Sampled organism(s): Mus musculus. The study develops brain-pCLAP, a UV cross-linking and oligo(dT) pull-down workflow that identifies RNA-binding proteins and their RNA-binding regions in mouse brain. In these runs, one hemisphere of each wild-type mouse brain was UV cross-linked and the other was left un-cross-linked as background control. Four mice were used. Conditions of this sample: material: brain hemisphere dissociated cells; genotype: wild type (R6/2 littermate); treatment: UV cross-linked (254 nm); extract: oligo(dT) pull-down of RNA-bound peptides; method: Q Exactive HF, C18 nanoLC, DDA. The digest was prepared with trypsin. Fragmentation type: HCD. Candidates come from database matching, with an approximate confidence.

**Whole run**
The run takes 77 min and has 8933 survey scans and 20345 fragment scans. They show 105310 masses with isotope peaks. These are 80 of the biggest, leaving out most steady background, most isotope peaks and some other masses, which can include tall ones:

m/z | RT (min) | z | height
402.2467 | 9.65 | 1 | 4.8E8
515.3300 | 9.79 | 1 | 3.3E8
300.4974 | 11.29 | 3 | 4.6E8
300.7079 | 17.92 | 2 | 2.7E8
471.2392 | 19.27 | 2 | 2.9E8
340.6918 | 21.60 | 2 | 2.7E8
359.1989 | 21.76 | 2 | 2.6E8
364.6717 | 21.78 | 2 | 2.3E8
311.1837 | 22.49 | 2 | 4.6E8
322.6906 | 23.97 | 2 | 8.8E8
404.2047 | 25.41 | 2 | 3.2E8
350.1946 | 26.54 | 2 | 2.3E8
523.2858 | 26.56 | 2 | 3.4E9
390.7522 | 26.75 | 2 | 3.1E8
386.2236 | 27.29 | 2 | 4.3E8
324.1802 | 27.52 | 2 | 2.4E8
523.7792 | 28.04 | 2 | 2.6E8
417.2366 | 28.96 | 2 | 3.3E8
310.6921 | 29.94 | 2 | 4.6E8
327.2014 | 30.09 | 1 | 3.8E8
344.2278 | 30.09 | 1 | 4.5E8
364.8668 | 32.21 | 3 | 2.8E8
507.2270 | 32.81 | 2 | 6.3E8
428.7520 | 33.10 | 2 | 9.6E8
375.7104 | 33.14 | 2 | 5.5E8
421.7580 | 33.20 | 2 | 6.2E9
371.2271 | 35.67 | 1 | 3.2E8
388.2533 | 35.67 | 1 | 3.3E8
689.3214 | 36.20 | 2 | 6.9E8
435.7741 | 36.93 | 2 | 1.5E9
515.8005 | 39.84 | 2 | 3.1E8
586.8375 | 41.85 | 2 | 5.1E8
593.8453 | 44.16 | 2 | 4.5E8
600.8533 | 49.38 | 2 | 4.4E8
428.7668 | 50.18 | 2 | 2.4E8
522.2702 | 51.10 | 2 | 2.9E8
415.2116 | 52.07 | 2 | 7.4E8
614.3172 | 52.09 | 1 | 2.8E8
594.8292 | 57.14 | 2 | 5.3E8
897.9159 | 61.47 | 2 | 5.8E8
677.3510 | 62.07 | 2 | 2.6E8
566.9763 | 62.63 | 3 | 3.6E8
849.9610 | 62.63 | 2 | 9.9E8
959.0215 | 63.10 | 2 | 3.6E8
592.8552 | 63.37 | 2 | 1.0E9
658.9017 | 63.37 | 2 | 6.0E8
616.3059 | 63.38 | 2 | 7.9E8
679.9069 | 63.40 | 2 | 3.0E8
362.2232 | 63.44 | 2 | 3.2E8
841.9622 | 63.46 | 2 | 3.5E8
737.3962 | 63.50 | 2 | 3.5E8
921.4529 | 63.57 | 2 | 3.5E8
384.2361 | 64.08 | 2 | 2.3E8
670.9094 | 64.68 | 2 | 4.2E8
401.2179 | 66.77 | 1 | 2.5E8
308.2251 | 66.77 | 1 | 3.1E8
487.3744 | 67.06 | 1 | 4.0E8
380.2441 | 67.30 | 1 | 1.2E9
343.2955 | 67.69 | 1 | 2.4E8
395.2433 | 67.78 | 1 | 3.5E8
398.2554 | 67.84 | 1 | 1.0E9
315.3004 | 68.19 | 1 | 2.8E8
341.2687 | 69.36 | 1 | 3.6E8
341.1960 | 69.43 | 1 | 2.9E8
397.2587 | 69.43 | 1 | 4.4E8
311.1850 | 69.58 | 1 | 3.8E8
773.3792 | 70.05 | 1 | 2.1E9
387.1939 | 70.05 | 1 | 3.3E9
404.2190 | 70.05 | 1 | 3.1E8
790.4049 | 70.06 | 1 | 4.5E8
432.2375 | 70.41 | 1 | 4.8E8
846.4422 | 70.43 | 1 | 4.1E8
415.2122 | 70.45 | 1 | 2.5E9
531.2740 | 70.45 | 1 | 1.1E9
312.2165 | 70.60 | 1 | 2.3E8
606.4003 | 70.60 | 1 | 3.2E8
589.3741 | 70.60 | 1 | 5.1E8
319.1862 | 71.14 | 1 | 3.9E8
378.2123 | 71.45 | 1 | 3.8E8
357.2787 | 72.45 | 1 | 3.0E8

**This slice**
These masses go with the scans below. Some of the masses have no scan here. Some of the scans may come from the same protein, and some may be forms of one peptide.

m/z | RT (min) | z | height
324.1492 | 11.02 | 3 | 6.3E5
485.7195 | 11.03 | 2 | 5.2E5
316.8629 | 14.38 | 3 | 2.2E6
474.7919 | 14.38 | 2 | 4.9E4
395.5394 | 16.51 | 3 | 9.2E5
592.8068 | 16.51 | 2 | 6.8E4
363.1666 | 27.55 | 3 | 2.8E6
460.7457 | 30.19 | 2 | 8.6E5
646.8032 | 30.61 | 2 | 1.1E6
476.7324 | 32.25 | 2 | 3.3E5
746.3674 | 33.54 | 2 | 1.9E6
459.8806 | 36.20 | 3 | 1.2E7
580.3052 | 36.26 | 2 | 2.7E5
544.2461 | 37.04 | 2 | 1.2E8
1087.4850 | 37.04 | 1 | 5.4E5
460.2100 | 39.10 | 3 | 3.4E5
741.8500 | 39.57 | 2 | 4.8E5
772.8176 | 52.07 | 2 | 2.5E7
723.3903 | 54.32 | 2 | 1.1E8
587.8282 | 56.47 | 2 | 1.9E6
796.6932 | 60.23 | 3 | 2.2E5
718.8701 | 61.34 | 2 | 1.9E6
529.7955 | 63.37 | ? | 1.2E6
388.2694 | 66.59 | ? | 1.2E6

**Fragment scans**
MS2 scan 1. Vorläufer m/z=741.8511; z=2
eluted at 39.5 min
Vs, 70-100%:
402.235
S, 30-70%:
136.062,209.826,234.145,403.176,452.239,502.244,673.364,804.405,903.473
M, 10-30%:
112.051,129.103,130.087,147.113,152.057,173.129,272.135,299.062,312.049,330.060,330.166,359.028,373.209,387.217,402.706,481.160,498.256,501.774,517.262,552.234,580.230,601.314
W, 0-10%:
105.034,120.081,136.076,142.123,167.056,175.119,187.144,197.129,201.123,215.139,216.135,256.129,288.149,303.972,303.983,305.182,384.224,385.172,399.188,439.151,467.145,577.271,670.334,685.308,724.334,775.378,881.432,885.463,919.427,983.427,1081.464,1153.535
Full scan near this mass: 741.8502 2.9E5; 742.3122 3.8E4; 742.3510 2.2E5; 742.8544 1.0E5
Candidate: LTDC[Trioxidation]VVMRDPASK
How sure: 90%
From: Heterogeneous nuclear ribonucleoproteins A2/B1 (Hnrnpa2b1, O88569)
Peak labels:
402.235: y4
804.405: y7
903.473: y8
502.244: int. VMRD
452.239: y8++
234.145: y2
673.364: y6
403.176: int. MRD
481.160: b4
501.774: y9++
129.103: y1-H2O
517.262: y5
147.113: y1
580.230: b5
552.234: a5
402.706: y7++
130.087: y1-NH3
387.217: int. VMR
330.166: b3
272.135: int. RD
577.271: y10++
305.182: y3
187.144: a2
216.135: y2-H2O
288.149: int. MR
1081.464: b9
467.145: int. TDC[Trioxidation]V
256.129: int. PAS
215.139: b2
384.224: y4-H2O
885.463: y8-H2O
685.308: y12++
1153.535: y10
197.129: b2-H2O

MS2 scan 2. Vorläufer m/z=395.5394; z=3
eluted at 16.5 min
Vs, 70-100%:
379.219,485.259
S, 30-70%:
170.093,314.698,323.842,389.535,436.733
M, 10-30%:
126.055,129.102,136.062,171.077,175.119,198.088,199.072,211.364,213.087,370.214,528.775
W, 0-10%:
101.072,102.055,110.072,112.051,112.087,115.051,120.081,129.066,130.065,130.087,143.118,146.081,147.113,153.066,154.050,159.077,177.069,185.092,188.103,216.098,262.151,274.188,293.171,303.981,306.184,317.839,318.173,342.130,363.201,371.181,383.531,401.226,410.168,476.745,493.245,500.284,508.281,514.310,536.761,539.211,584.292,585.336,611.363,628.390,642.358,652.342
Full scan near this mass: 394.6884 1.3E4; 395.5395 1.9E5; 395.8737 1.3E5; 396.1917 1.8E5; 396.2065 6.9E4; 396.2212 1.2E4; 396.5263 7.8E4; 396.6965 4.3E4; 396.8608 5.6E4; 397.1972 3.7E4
Candidate: QSPDEPLRSR
How sure: 99%
From: TAR DNA-binding protein 43 (Tardbp, Q921F2)
Peak labels:
485.259: y8++
379.219: y6++
323.842: y8+++
314.698: y5++
436.733: y7++
389.535: p-H2O+++
198.088: b2-H2O
370.214: y6-H2O++
175.119: y1
528.775: y9++
213.087: int. PD
199.072: b2-NH3
410.168: b4-H2O
188.103: a2
101.072: a1
611.363: y5-NH3
342.130: int. PDE
476.745: y8-NH3++
306.184: y5-NH3++
216.098: b2
185.092: int. SP
262.151: y2
539.211: b5-H2O
514.310: y4-NH3
401.226: y3-NH3
628.390: y5
102.055: Imm-E
112.087: Imm-R-NH3

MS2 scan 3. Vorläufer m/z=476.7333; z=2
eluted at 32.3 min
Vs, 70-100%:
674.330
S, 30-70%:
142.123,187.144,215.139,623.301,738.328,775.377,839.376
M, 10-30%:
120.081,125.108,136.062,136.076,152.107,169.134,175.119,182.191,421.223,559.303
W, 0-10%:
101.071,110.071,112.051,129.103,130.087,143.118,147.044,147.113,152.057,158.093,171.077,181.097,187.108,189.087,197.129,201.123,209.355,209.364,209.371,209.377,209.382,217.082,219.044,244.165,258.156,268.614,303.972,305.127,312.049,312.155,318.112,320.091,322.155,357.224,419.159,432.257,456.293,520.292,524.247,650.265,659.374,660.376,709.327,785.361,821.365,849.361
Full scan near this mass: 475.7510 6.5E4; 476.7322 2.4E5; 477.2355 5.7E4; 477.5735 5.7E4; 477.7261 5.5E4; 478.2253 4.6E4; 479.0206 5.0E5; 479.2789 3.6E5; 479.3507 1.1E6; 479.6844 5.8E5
Against scan 1, this peptide measures about 530.24 Da lighter. Recurring here: scan 1's b2. Shifted by that mass, divided by the ion's charge: that scan's y10 to 623.301 (y5 here), y10++ to 312.155 (y5++ here).
Candidate: LTDCVVM[Oxidation]R
How sure: 99%
From: Heterogeneous nuclear ribonucleoproteins A2/B1 (Hnrnpa2b1, O88569) (or a close relative)
Peak labels:
674.330: y6-CH4SO
738.328: y6
187.144: a2
775.377: y7-CH4SO
839.376: y7
623.301: y5
215.139: b2
559.303: y5-CH4SO
175.119: y1
421.223: y3
520.292: y4
197.129: b2-H2O
357.224: y3-CH4SO
456.293: y4-CH4SO
312.155: y5++
322.155: y2
158.093: y1-NH3
821.365: y7-H2O
320.091: int. TDC
318.112: int. DCV
258.156: y2-CH4SO
305.127: y2-NH3
419.159: int. TDCV

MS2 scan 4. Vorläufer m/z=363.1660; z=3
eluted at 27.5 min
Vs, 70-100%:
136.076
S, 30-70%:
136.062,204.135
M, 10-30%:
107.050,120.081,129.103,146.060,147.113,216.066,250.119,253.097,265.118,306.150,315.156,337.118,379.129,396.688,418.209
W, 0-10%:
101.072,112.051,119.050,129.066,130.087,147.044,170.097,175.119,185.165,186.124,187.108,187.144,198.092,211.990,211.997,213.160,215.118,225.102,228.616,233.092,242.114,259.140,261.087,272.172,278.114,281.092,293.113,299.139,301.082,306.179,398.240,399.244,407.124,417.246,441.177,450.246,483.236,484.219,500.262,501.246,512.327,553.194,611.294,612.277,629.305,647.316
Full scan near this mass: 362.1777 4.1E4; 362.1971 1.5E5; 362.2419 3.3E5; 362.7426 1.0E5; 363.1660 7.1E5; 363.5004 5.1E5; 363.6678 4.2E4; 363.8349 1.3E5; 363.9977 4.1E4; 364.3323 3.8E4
Candidate: NYYEQWGK
How sure: 95%
From: Heterogeneous nuclear ribonucleoproteins A2/B1 (Hnrnpa2b1, O88569)
Peak labels:
136.076: Imm-Y
204.135: y2
129.103: y1-H2O
250.119: a2
147.113: y1
396.688: y6-H2O++
315.156: y5-H2O++
130.087: y1-NH3
629.305: y5-H2O
278.114: b2
501.246: y4-NH3
441.177: b3
500.262: y4-H2O
101.072: Imm-Q
186.124: y2-H2O
647.316: y5
261.087: b2-NH3
187.108: y2-NH3
553.194: b4-NH3

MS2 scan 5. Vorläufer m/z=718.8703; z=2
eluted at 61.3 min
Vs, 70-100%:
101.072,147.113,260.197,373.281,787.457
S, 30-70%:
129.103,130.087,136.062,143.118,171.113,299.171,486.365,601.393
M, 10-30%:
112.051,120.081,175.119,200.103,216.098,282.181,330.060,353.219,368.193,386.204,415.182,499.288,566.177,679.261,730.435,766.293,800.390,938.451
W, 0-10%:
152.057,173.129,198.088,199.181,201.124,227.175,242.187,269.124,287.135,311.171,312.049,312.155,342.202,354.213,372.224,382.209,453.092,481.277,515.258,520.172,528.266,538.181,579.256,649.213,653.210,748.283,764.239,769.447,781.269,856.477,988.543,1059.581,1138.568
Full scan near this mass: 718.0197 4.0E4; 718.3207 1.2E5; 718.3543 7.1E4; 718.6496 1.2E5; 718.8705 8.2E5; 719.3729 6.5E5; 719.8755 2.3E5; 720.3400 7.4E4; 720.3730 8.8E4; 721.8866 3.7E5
Candidate: VAQSLC[Trioxidation]GEDLIIK
How sure: 90%
From: TAR DNA-binding protein 43 (Tardbp, Q921F2)
Peak labels:
787.457: y7
373.281: y3
260.197: y2
147.113: y1
101.072: Imm-Q
601.393: y5
486.365: y4
171.113: b2
299.171: b3
143.118: a2
129.103: y1-H2O
130.087: y1-NH3
730.435: y6
938.451: y8
499.288: b5
200.103: int. AQ
368.193: b4-H2O
386.204: b4
216.098: int. QS
415.182: int. GEDL
481.277: b5-H2O
201.124: int. SL
287.135: int. AQS
269.124: int. AQS-H2O
198.088: int. QS-H2O
199.181: int. LI-CO
342.202: int. DLI
453.092: int. C[Trioxidation]GED
242.187: y2-H2O
1138.568: y10
769.447: y7-H2O
227.175: int. LI
173.129: int. SL-CO

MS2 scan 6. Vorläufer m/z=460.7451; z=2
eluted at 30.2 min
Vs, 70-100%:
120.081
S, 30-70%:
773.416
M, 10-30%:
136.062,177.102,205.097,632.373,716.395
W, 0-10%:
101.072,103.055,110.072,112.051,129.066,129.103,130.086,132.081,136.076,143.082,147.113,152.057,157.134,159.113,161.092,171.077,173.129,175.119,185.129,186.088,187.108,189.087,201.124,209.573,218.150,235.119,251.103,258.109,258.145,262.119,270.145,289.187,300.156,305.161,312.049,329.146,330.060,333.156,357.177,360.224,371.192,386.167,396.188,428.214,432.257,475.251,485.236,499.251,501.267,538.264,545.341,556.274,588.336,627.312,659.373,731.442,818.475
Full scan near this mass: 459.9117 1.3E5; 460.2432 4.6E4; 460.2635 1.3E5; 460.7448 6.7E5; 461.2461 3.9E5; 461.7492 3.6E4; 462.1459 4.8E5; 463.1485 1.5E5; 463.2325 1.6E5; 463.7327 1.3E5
Candidate: FGGALDAAAK
How sure: 99%
From: ATP-citrate synthase (Acly, Q91V92)
Peak labels:
120.081: Imm-F
773.416: y9
716.395: y8
205.097: b2
177.102: a2
588.336: y6
262.119: b3
475.251: y5
360.224: y4
147.113: y1
129.103: y1-H2O
289.187: y3
218.150: y2
659.373: y7
305.161: a4
130.086: y1-NH3
258.109: int. DAA
300.156: int. ALD
101.072: int. GA-CO
157.134: int. AL-CO
185.129: int. AL
333.156: b4
143.082: int. AA
186.088: int. GGA
371.192: int. ALDA
329.146: int. DAAA
201.124: y2-NH3
357.177: int. GALD
129.066: int. GA

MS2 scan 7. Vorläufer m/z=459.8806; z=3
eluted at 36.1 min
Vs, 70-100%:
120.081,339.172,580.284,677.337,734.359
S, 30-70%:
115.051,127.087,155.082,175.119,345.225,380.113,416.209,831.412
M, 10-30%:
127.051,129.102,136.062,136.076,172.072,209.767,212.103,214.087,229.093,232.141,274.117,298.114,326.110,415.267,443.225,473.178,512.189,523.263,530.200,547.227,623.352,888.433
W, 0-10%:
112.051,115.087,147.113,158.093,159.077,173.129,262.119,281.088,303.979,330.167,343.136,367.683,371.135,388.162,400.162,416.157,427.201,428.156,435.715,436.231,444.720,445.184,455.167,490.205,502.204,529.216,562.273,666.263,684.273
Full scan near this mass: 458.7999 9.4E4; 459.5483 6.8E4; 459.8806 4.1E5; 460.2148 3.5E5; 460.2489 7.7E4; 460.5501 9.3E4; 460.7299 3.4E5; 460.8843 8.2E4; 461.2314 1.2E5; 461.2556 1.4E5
Candidate: GGGGNFGPGPGSNFR
How sure: 99%
From: Heterogeneous nuclear ribonucleoproteins A2/B1 (Hnrnpa2b1, O88569)
Peak labels:
677.337: y6
580.284: y5
120.081: Imm-F
734.359: y7
339.172: y6++
175.119: y1
831.412: y8
416.209: y8++
155.082: int. GP
115.051: b2
127.087: int. GP-CO
530.200: b7-NH3
523.263: y4
326.110: b5-NH3
229.093: b4
172.072: b3
888.433: y9
547.227: b7
473.178: b6-NH3
212.103: int. GPG
529.216: b7-H2O
435.715: y9-H2O++
684.273: b9-NH3
343.136: b5
158.093: y1-NH3
330.167: y6-H2O++
444.720: y9++
436.231: y3
367.683: y7++
490.205: b6
562.273: y5-H2O
262.119: int. NF

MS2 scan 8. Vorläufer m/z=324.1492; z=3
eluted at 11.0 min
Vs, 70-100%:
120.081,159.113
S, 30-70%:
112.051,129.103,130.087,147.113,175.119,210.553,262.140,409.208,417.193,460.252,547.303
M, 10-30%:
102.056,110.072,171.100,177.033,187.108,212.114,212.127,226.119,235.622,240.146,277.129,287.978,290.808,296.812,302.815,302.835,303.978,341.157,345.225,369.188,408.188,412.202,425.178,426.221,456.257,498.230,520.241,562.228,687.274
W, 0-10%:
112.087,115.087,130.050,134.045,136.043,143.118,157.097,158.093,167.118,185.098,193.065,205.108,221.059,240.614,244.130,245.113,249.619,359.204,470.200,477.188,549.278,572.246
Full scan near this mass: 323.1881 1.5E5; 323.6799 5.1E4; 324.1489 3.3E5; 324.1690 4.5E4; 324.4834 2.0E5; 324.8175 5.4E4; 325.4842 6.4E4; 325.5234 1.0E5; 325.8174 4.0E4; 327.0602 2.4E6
Candidate: M[Oxidation]REEFDK
How sure: 95%
From: Cleavage and polyadenylation specificity factor subunit 5 (Nudt21, Q9CQF3)
Peak labels:
120.081: Imm-F
147.113: y1
262.140: y2
129.103: y1-H2O
130.087: y1-NH3
409.208: y3
102.056: Imm-E
240.146: b2-CH4SO
520.241: y4-H2O
369.188: b3-CH4SO
302.815: p-CH4SO+++
562.228: b4
498.230: b4-CH4SO
412.202: y6++
245.113: y2-NH3
112.087: Imm-R-NH3
244.130: y2-H2O
205.108: y3++

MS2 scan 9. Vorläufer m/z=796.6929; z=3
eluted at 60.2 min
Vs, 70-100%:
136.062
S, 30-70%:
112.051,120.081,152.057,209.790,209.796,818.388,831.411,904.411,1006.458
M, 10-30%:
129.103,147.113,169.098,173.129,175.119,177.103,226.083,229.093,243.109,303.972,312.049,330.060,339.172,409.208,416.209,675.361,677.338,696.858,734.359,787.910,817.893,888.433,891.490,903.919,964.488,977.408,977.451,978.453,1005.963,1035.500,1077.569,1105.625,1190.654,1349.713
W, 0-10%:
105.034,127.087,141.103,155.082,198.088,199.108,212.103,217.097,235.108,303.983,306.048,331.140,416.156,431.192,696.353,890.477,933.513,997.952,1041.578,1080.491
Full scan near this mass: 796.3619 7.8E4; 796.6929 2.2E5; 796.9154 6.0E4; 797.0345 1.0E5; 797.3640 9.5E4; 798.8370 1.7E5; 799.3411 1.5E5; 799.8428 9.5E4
Candidate: none found

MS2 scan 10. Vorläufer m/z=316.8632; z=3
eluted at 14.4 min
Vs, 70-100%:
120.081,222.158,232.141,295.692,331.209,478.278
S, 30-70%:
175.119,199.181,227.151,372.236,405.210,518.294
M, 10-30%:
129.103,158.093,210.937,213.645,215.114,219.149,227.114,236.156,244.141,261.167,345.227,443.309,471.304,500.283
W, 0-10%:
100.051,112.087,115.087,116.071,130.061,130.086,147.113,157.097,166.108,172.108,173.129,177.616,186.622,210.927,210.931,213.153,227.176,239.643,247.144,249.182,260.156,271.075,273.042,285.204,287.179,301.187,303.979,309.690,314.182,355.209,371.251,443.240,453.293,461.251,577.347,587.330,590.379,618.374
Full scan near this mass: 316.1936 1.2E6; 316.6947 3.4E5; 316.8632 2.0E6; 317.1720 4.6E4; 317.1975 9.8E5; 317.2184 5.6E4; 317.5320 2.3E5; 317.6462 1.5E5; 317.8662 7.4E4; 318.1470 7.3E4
Candidate: SRKVFVGR
How sure: 99%
From: TAR DNA-binding protein 43 (Tardbp, Q921F2)
Peak labels:
331.209: y3
120.081: Imm-F
232.141: y2
478.278: y4
175.119: y1
372.236: b3
227.151: b4-H2O++
219.149: int. VF-CO
443.309: a4
129.103: int. VG-CO
236.156: b4++
471.304: b4
215.114: y2-NH3
227.114: b2-NH3
158.093: y1-NH3
244.141: b2
618.374: b5
239.643: y4++
112.087: Imm-R-NH3
247.144: int. VF
314.182: y3-NH3
577.347: y5
590.379: a5
309.690: b5++
166.108: y3++
461.251: y4-NH3
453.293: b4-H2O
186.622: b3++
177.616: b3-H2O++
285.204: int. RK
355.209: b3-NH3
157.097: int. VG

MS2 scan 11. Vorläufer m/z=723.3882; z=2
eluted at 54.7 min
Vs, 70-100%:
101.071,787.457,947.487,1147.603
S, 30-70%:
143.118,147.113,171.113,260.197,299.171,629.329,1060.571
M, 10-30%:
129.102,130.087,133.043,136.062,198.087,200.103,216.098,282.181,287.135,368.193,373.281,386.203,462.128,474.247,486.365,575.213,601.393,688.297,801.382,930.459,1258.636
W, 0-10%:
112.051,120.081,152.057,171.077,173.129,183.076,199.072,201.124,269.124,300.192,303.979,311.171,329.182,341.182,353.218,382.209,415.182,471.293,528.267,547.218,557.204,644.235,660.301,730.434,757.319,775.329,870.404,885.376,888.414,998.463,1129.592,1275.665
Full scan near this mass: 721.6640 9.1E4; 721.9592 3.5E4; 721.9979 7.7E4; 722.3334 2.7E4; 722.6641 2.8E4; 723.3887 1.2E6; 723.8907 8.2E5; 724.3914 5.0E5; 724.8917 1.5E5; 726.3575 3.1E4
Against scan 5, this peptide measures about 9.04 Da heavier. Recurring here: that scan's b4, y1, y2, y3, y4, y5, y6 and y7. Shifted by that mass: scan 5's y8 to 947.487, y10 to 1147.603.
Candidate: VAQSLC[Carbamidomethyl]GEDLIIK
How sure: 99%
From: TAR DNA-binding protein 43 (Tardbp, Q921F2)
Peak labels:
947.487: y8
1147.603: y10
101.071: Imm-Q
787.457: y7
1060.571: y9
629.329: y11-H2O++
171.113: b2
143.118: a2
147.113: y1
260.197: y2
299.171: b3
200.103: int. AQ
486.365: y4
216.098: int. QS
129.102: y1-H2O
373.281: y3
601.393: y5
130.087: y1-NH3
386.203: b4
930.459: y8-NH3
198.087: int. QS-H2O
133.043: Imm-C(cam)
368.193: b4-H2O
1258.636: y11-NH3
462.128: int. C[Carbamidomethyl]GED
474.247: y8++
287.135: int. AQS
269.124: int. AQS-H2O
201.124: int. SL
415.182: int. GEDL
311.171: int. QSL-H2O
1275.665: y11
329.182: int. QSL
173.129: int. SL-CO
730.434: y6
1129.592: y10-H2O

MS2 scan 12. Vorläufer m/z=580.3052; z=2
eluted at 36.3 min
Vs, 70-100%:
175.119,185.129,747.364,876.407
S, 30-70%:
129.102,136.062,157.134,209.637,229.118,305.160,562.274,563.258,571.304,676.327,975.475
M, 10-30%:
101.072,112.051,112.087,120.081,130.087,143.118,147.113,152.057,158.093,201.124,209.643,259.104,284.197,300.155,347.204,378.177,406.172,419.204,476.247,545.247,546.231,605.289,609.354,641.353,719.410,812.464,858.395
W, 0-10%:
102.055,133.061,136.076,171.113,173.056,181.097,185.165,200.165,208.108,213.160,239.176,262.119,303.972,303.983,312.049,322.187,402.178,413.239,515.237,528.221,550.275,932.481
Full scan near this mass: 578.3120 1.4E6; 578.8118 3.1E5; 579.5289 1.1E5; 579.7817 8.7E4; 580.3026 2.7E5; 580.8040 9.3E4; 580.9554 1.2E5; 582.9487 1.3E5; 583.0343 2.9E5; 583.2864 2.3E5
Candidate: ALVEAAEEATR
How sure: 99%
From: E3 ubiquitin-protein ligase TRIM56 (Trim56, Q80VI1)
Peak labels:
876.407: y8
747.364: y7
175.119: y1
185.129: b2
157.134: a2
676.327: y6
975.475: y9
229.118: int. VE
605.289: y5
201.124: int. VE-CO
158.093: y1-NH3
476.247: y4
284.197: b3
300.155: int. VEA
112.087: Imm-R-NH3
858.395: y8-H2O
347.204: y3
213.160: int. LV
413.239: b4
185.165: int. LV-CO
102.055: Imm-E

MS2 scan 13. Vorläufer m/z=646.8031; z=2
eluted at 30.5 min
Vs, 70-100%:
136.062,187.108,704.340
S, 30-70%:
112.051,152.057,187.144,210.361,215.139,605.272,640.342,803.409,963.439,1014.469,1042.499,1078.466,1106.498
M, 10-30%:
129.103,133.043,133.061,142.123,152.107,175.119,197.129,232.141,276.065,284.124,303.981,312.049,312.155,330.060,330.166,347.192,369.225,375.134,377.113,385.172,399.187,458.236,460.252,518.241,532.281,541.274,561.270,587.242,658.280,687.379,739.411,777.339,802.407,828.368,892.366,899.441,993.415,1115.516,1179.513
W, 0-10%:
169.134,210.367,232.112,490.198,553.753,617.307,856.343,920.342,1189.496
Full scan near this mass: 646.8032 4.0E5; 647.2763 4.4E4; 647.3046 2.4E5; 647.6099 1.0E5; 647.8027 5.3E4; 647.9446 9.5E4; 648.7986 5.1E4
Compared with scan 3, the neutral mass is about 340.14 Da heavier. The peaks in common include that scan's b2. Moved by the same mass: that scan's y5 to 963.439 (y8 here), y6 to 1078.466 (y9 here), y7 to 1179.513 (y10 here).
Candidate: LTDC[Carbamidomethyl]VVM[Oxidation]RDPA
How sure: 99%
From: Heterogeneous nuclear ribonucleoproteins A2/B1 (Hnrnpa2b1, O88569)
Peak labels:
187.108: y2
704.340: y6
187.144: a2
640.342: y6-CH4SO
1014.469: y9-CH4SO
1078.466: y9
803.409: y7
605.272: y5
215.139: b2
1106.498: b9
1042.499: b9-CH4SO
963.439: y8
899.441: y8-CH4SO
739.411: y7-CH4SO
458.236: y4
541.274: y5-CH4SO
276.065: int. DC[Carbamidomethyl]
312.155: b3-H2O
284.124: y3-H2O
133.043: Imm-C(cam)
518.241: int. VM[Oxidation]RD
1179.513: y10
197.129: b2-H2O
330.166: b3
377.113: int. TDC[Carbamidomethyl]
1115.516: y10-CH4SO
375.134: int. DC[Carbamidomethyl]V
490.198: b4
553.753: b9++

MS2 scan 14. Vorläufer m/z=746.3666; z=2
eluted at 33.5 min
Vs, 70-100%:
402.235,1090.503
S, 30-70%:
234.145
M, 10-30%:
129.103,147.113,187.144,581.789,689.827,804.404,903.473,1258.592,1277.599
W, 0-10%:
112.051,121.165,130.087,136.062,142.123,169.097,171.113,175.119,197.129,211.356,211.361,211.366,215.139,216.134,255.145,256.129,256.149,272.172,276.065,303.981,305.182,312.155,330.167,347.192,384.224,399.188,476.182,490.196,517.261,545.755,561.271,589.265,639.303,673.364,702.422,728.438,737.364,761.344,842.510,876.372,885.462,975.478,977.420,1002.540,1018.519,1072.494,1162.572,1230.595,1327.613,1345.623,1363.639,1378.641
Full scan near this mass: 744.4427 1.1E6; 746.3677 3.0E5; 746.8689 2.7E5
Against scan 1, the neutral mass is about 9.03 Da heavier. Recurring here: that scan's y1, y2, y3, y4, y5, y6, y7 and y8. Shifted by that mass, divided by the ion's charge: scan 1's b4 to 490.196, b5 to 589.265, b9 to 1090.503, y10 to 1162.572, y10++ to 581.789.
Candidate: LTDC[Carbamidomethyl]VVMRDPASK
How sure: 99%
From: Heterogeneous nuclear ribonucleoproteins A2/B1 (Hnrnpa2b1, O88569)
Peak labels:
402.235: y4
1090.503: b9
234.145: y2
903.473: y8
804.404: y7
1258.592: b11
147.113: y1
581.789: y10++
1277.599: y11
187.144: a2
689.827: y12++
129.103: y1-H2O
639.303: y11++
1002.540: y9
215.139: b2
216.134: y2-H2O
1345.623: b12
737.364: p-H2O++
1162.572: y10
673.364: y6
130.087: y1-NH3
384.224: y4-H2O
256.129: int. PAS
1230.595: a11
490.196: b4
975.478: b8
589.265: b5
305.182: y3
169.097: int. PA
312.155: b3-H2O
517.261: y5
545.755: b9++
885.462: y8-H2O
561.271: a5
1327.613: b12-H2O
330.167: b3
1072.494: b9-H2O
197.129: b2-H2O
1378.641: y12
276.065: int. DC[Carbamidomethyl]
476.182: int. TDC[Carbamidomethyl]V

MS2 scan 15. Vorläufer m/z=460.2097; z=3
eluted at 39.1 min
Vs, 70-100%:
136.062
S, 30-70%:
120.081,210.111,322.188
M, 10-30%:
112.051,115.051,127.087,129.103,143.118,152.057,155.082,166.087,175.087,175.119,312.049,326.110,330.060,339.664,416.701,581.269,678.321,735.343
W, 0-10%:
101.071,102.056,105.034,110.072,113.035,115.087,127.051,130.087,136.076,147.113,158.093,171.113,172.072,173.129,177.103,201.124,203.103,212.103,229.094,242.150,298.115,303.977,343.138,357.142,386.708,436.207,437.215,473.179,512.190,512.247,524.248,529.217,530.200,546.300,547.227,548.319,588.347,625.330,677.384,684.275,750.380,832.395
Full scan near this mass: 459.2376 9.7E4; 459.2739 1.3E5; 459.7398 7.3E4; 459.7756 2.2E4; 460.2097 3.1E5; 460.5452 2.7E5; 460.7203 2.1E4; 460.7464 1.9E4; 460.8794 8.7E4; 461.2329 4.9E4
Relative to scan 7, this peptide measures about 0.99 Da heavier. The peaks in common include scan 7's b2, b3, b4, b5, b7 and y1. Shifted by that mass, divided by the ion's charge: scan 7's y3 to 437.215, y4 to 524.248, y5 to 581.269, y6 to 678.321, y6++ to 339.664.
Candidate: GGGGNFGPGPGSN[Deamidated]FR
How sure: 99%
From: Heterogeneous nuclear ribonucleoproteins A2/B1 (Hnrnpa2b1, O88569)
Peak labels:
322.188: y2
120.081: Imm-F
735.343: y7
339.664: y6++
581.269: y5
175.119: y1
678.321: y6
155.082: int. GP
127.087: int. GP-CO
115.051: b2
416.701: y8++
326.110: b5-NH3
437.215: y3
524.248: y4
832.395: y8
530.200: b7-NH3
212.103: int. GPG
547.227: b7
684.275: b9-NH3
529.217: b7-H2O
229.094: b4
343.138: b5
473.179: b6-NH3
172.072: b3
436.207: y9-H2O++
357.142: int. PGSN[Deamidated]
158.093: y1-NH3

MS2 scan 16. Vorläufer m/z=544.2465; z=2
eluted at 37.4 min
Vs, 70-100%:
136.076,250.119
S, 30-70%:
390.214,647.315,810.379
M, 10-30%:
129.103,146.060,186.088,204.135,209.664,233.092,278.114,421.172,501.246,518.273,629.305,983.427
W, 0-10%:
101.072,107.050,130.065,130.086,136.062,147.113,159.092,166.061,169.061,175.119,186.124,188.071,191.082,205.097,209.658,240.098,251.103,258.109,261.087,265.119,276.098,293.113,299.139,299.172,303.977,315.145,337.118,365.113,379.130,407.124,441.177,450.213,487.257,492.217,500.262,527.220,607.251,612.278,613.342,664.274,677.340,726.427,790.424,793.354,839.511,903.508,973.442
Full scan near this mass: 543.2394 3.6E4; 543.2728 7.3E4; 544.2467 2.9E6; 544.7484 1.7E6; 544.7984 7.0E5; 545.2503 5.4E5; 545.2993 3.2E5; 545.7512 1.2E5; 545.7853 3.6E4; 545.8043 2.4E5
The same neutral mass as scan 4, in a different charge state, but 10 min later. Shared peaks include that scan's b2, b3, y1, y2 and y5.
Candidate: NYYEQWGK
How sure: 99%
From: Heterogeneous nuclear ribonucleoproteins A2/B1 (Hnrnpa2b1, O88569)
Peak labels:
250.119: a2
136.076: Imm-Y
810.379: y6
390.214: y3
647.315: y5
204.135: y2
421.172: int. YEQ
129.103: y1-H2O
518.273: y4
501.246: y4-NH3
629.305: y5-H2O
278.114: b2
147.113: y1
101.072: Imm-Q
293.113: int. YE
500.262: y4-H2O
607.251: int. YEQW
258.109: int. EQ
159.092: Imm-W
261.087: b2-NH3
441.177: b3
186.124: y2-H2O
130.086: y1-NH3
973.442: y7
793.354: y6-NH3
315.145: int. QW
265.119: int. YE-CO
240.098: int. EQ-H2O

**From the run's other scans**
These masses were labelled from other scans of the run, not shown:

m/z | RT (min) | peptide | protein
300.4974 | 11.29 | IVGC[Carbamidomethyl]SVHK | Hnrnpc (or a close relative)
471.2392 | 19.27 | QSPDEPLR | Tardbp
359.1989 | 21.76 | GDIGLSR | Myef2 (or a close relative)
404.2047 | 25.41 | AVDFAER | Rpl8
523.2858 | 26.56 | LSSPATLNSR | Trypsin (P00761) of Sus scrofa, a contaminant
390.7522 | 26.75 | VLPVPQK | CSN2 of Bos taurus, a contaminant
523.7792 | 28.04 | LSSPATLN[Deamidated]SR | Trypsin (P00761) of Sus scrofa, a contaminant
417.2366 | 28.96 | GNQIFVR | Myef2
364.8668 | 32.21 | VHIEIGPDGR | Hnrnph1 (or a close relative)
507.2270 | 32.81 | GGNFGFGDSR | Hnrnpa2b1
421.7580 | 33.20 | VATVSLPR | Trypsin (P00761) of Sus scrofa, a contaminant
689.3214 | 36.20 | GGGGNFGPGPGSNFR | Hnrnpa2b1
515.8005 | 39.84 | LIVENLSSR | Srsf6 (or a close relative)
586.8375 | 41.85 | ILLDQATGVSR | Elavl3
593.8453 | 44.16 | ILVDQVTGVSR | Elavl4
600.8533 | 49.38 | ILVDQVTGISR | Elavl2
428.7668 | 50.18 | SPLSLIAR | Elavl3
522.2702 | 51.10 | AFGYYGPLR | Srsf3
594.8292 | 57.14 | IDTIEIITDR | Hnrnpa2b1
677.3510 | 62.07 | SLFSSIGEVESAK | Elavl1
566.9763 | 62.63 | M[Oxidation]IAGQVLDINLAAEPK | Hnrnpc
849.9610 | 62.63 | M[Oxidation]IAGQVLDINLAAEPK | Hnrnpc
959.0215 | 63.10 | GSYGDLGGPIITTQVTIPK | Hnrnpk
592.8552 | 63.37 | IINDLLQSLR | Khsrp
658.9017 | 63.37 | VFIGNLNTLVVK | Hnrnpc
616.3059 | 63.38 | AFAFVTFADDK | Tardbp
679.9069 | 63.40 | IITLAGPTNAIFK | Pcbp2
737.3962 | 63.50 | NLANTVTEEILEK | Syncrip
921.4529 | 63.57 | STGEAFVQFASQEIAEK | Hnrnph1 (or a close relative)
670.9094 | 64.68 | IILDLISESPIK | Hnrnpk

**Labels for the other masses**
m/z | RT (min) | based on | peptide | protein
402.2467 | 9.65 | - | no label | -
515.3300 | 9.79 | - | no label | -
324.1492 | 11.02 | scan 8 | M[Oxidation]REEFDK | Nudt21
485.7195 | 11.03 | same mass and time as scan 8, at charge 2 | M[Oxidation]REEFDK | Nudt21
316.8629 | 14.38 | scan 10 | SRKVFVGR | Tardbp
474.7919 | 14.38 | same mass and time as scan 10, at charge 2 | SRKVFVGR | Tardbp
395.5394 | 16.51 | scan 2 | QSPDEPLRSR | Tardbp
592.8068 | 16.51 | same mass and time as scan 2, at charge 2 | QSPDEPLRSR | Tardbp
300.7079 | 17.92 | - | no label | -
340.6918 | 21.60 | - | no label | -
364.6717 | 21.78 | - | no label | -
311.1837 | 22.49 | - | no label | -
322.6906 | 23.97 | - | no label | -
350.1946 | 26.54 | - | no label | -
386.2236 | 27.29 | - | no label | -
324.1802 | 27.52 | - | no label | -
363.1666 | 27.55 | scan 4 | NYYEQWGK | Hnrnpa2b1
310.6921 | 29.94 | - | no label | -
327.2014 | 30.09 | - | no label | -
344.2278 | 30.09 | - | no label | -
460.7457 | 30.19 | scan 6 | FGGALDAAAK | Acly
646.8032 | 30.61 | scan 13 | LTDC[Carbamidomethyl]VVM[Oxidation]RDPA | Hnrnpa2b1
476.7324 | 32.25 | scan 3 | LTDCVVM[Oxidation]R | Hnrnpa2b1 (or a close relative)
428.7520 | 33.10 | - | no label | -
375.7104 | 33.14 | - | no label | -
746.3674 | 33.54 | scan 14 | LTDC[Carbamidomethyl]VVMRDPASK | Hnrnpa2b1
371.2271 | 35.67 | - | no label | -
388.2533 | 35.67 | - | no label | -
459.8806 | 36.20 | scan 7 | GGGGNFGPGPGSNFR | Hnrnpa2b1
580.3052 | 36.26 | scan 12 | ALVEAAEEATR | Trim56
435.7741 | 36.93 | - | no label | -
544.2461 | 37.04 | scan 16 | NYYEQWGK | Hnrnpa2b1
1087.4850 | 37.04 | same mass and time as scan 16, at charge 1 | NYYEQWGK | Hnrnpa2b1
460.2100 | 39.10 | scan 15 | GGGGNFGPGPGSN[Deamidated]FR | Hnrnpa2b1
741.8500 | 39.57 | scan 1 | LTDC[Trioxidation]VVMRDPASK | Hnrnpa2b1
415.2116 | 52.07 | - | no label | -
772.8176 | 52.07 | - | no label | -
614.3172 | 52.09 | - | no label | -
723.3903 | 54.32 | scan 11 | VAQSLC[Carbamidomethyl]GEDLIIK | Tardbp
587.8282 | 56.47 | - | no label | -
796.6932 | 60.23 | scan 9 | no label | -
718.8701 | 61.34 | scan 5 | VAQSLC[Trioxidation]GEDLIIK | Tardbp
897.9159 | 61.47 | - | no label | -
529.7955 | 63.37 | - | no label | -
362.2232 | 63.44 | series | probably an ethoxylated polymer, in a series 44.026 Da apart in neutral mass | -
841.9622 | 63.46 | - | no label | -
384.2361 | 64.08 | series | probably an ethoxylated polymer, in a series 44.026 Da apart in neutral mass | -
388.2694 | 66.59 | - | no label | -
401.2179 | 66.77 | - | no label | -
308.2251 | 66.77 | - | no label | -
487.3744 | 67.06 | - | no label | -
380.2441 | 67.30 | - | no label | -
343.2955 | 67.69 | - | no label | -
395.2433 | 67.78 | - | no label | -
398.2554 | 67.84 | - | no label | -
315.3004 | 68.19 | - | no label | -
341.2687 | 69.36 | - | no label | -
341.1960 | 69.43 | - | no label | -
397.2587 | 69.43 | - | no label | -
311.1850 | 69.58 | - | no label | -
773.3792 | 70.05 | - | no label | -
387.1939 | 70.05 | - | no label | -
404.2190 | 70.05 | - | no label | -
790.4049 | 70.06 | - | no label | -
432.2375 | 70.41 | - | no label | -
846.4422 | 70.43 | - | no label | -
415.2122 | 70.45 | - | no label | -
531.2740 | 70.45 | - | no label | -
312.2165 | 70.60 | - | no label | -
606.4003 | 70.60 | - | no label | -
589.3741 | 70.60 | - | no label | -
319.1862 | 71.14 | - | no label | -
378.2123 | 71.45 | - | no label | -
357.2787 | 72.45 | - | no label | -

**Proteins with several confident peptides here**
- Scans 1, 3, 4, 7, 13, 14, 15 and 16: 5 peptides of Heterogeneous nuclear ribonucleoproteins A2/B1 (Hnrnpa2b1, O88569). These scans cover residues 39-59 and 214-228 of its 353 residues. 1 of the peptides could also come from a close relative.
- Scans 2, 5, 10 and 11: 3 peptides of TAR DNA-binding protein 43 (Tardbp, Q921F2). These scans cover residues 182-197 and 239-251 of its 414 residues.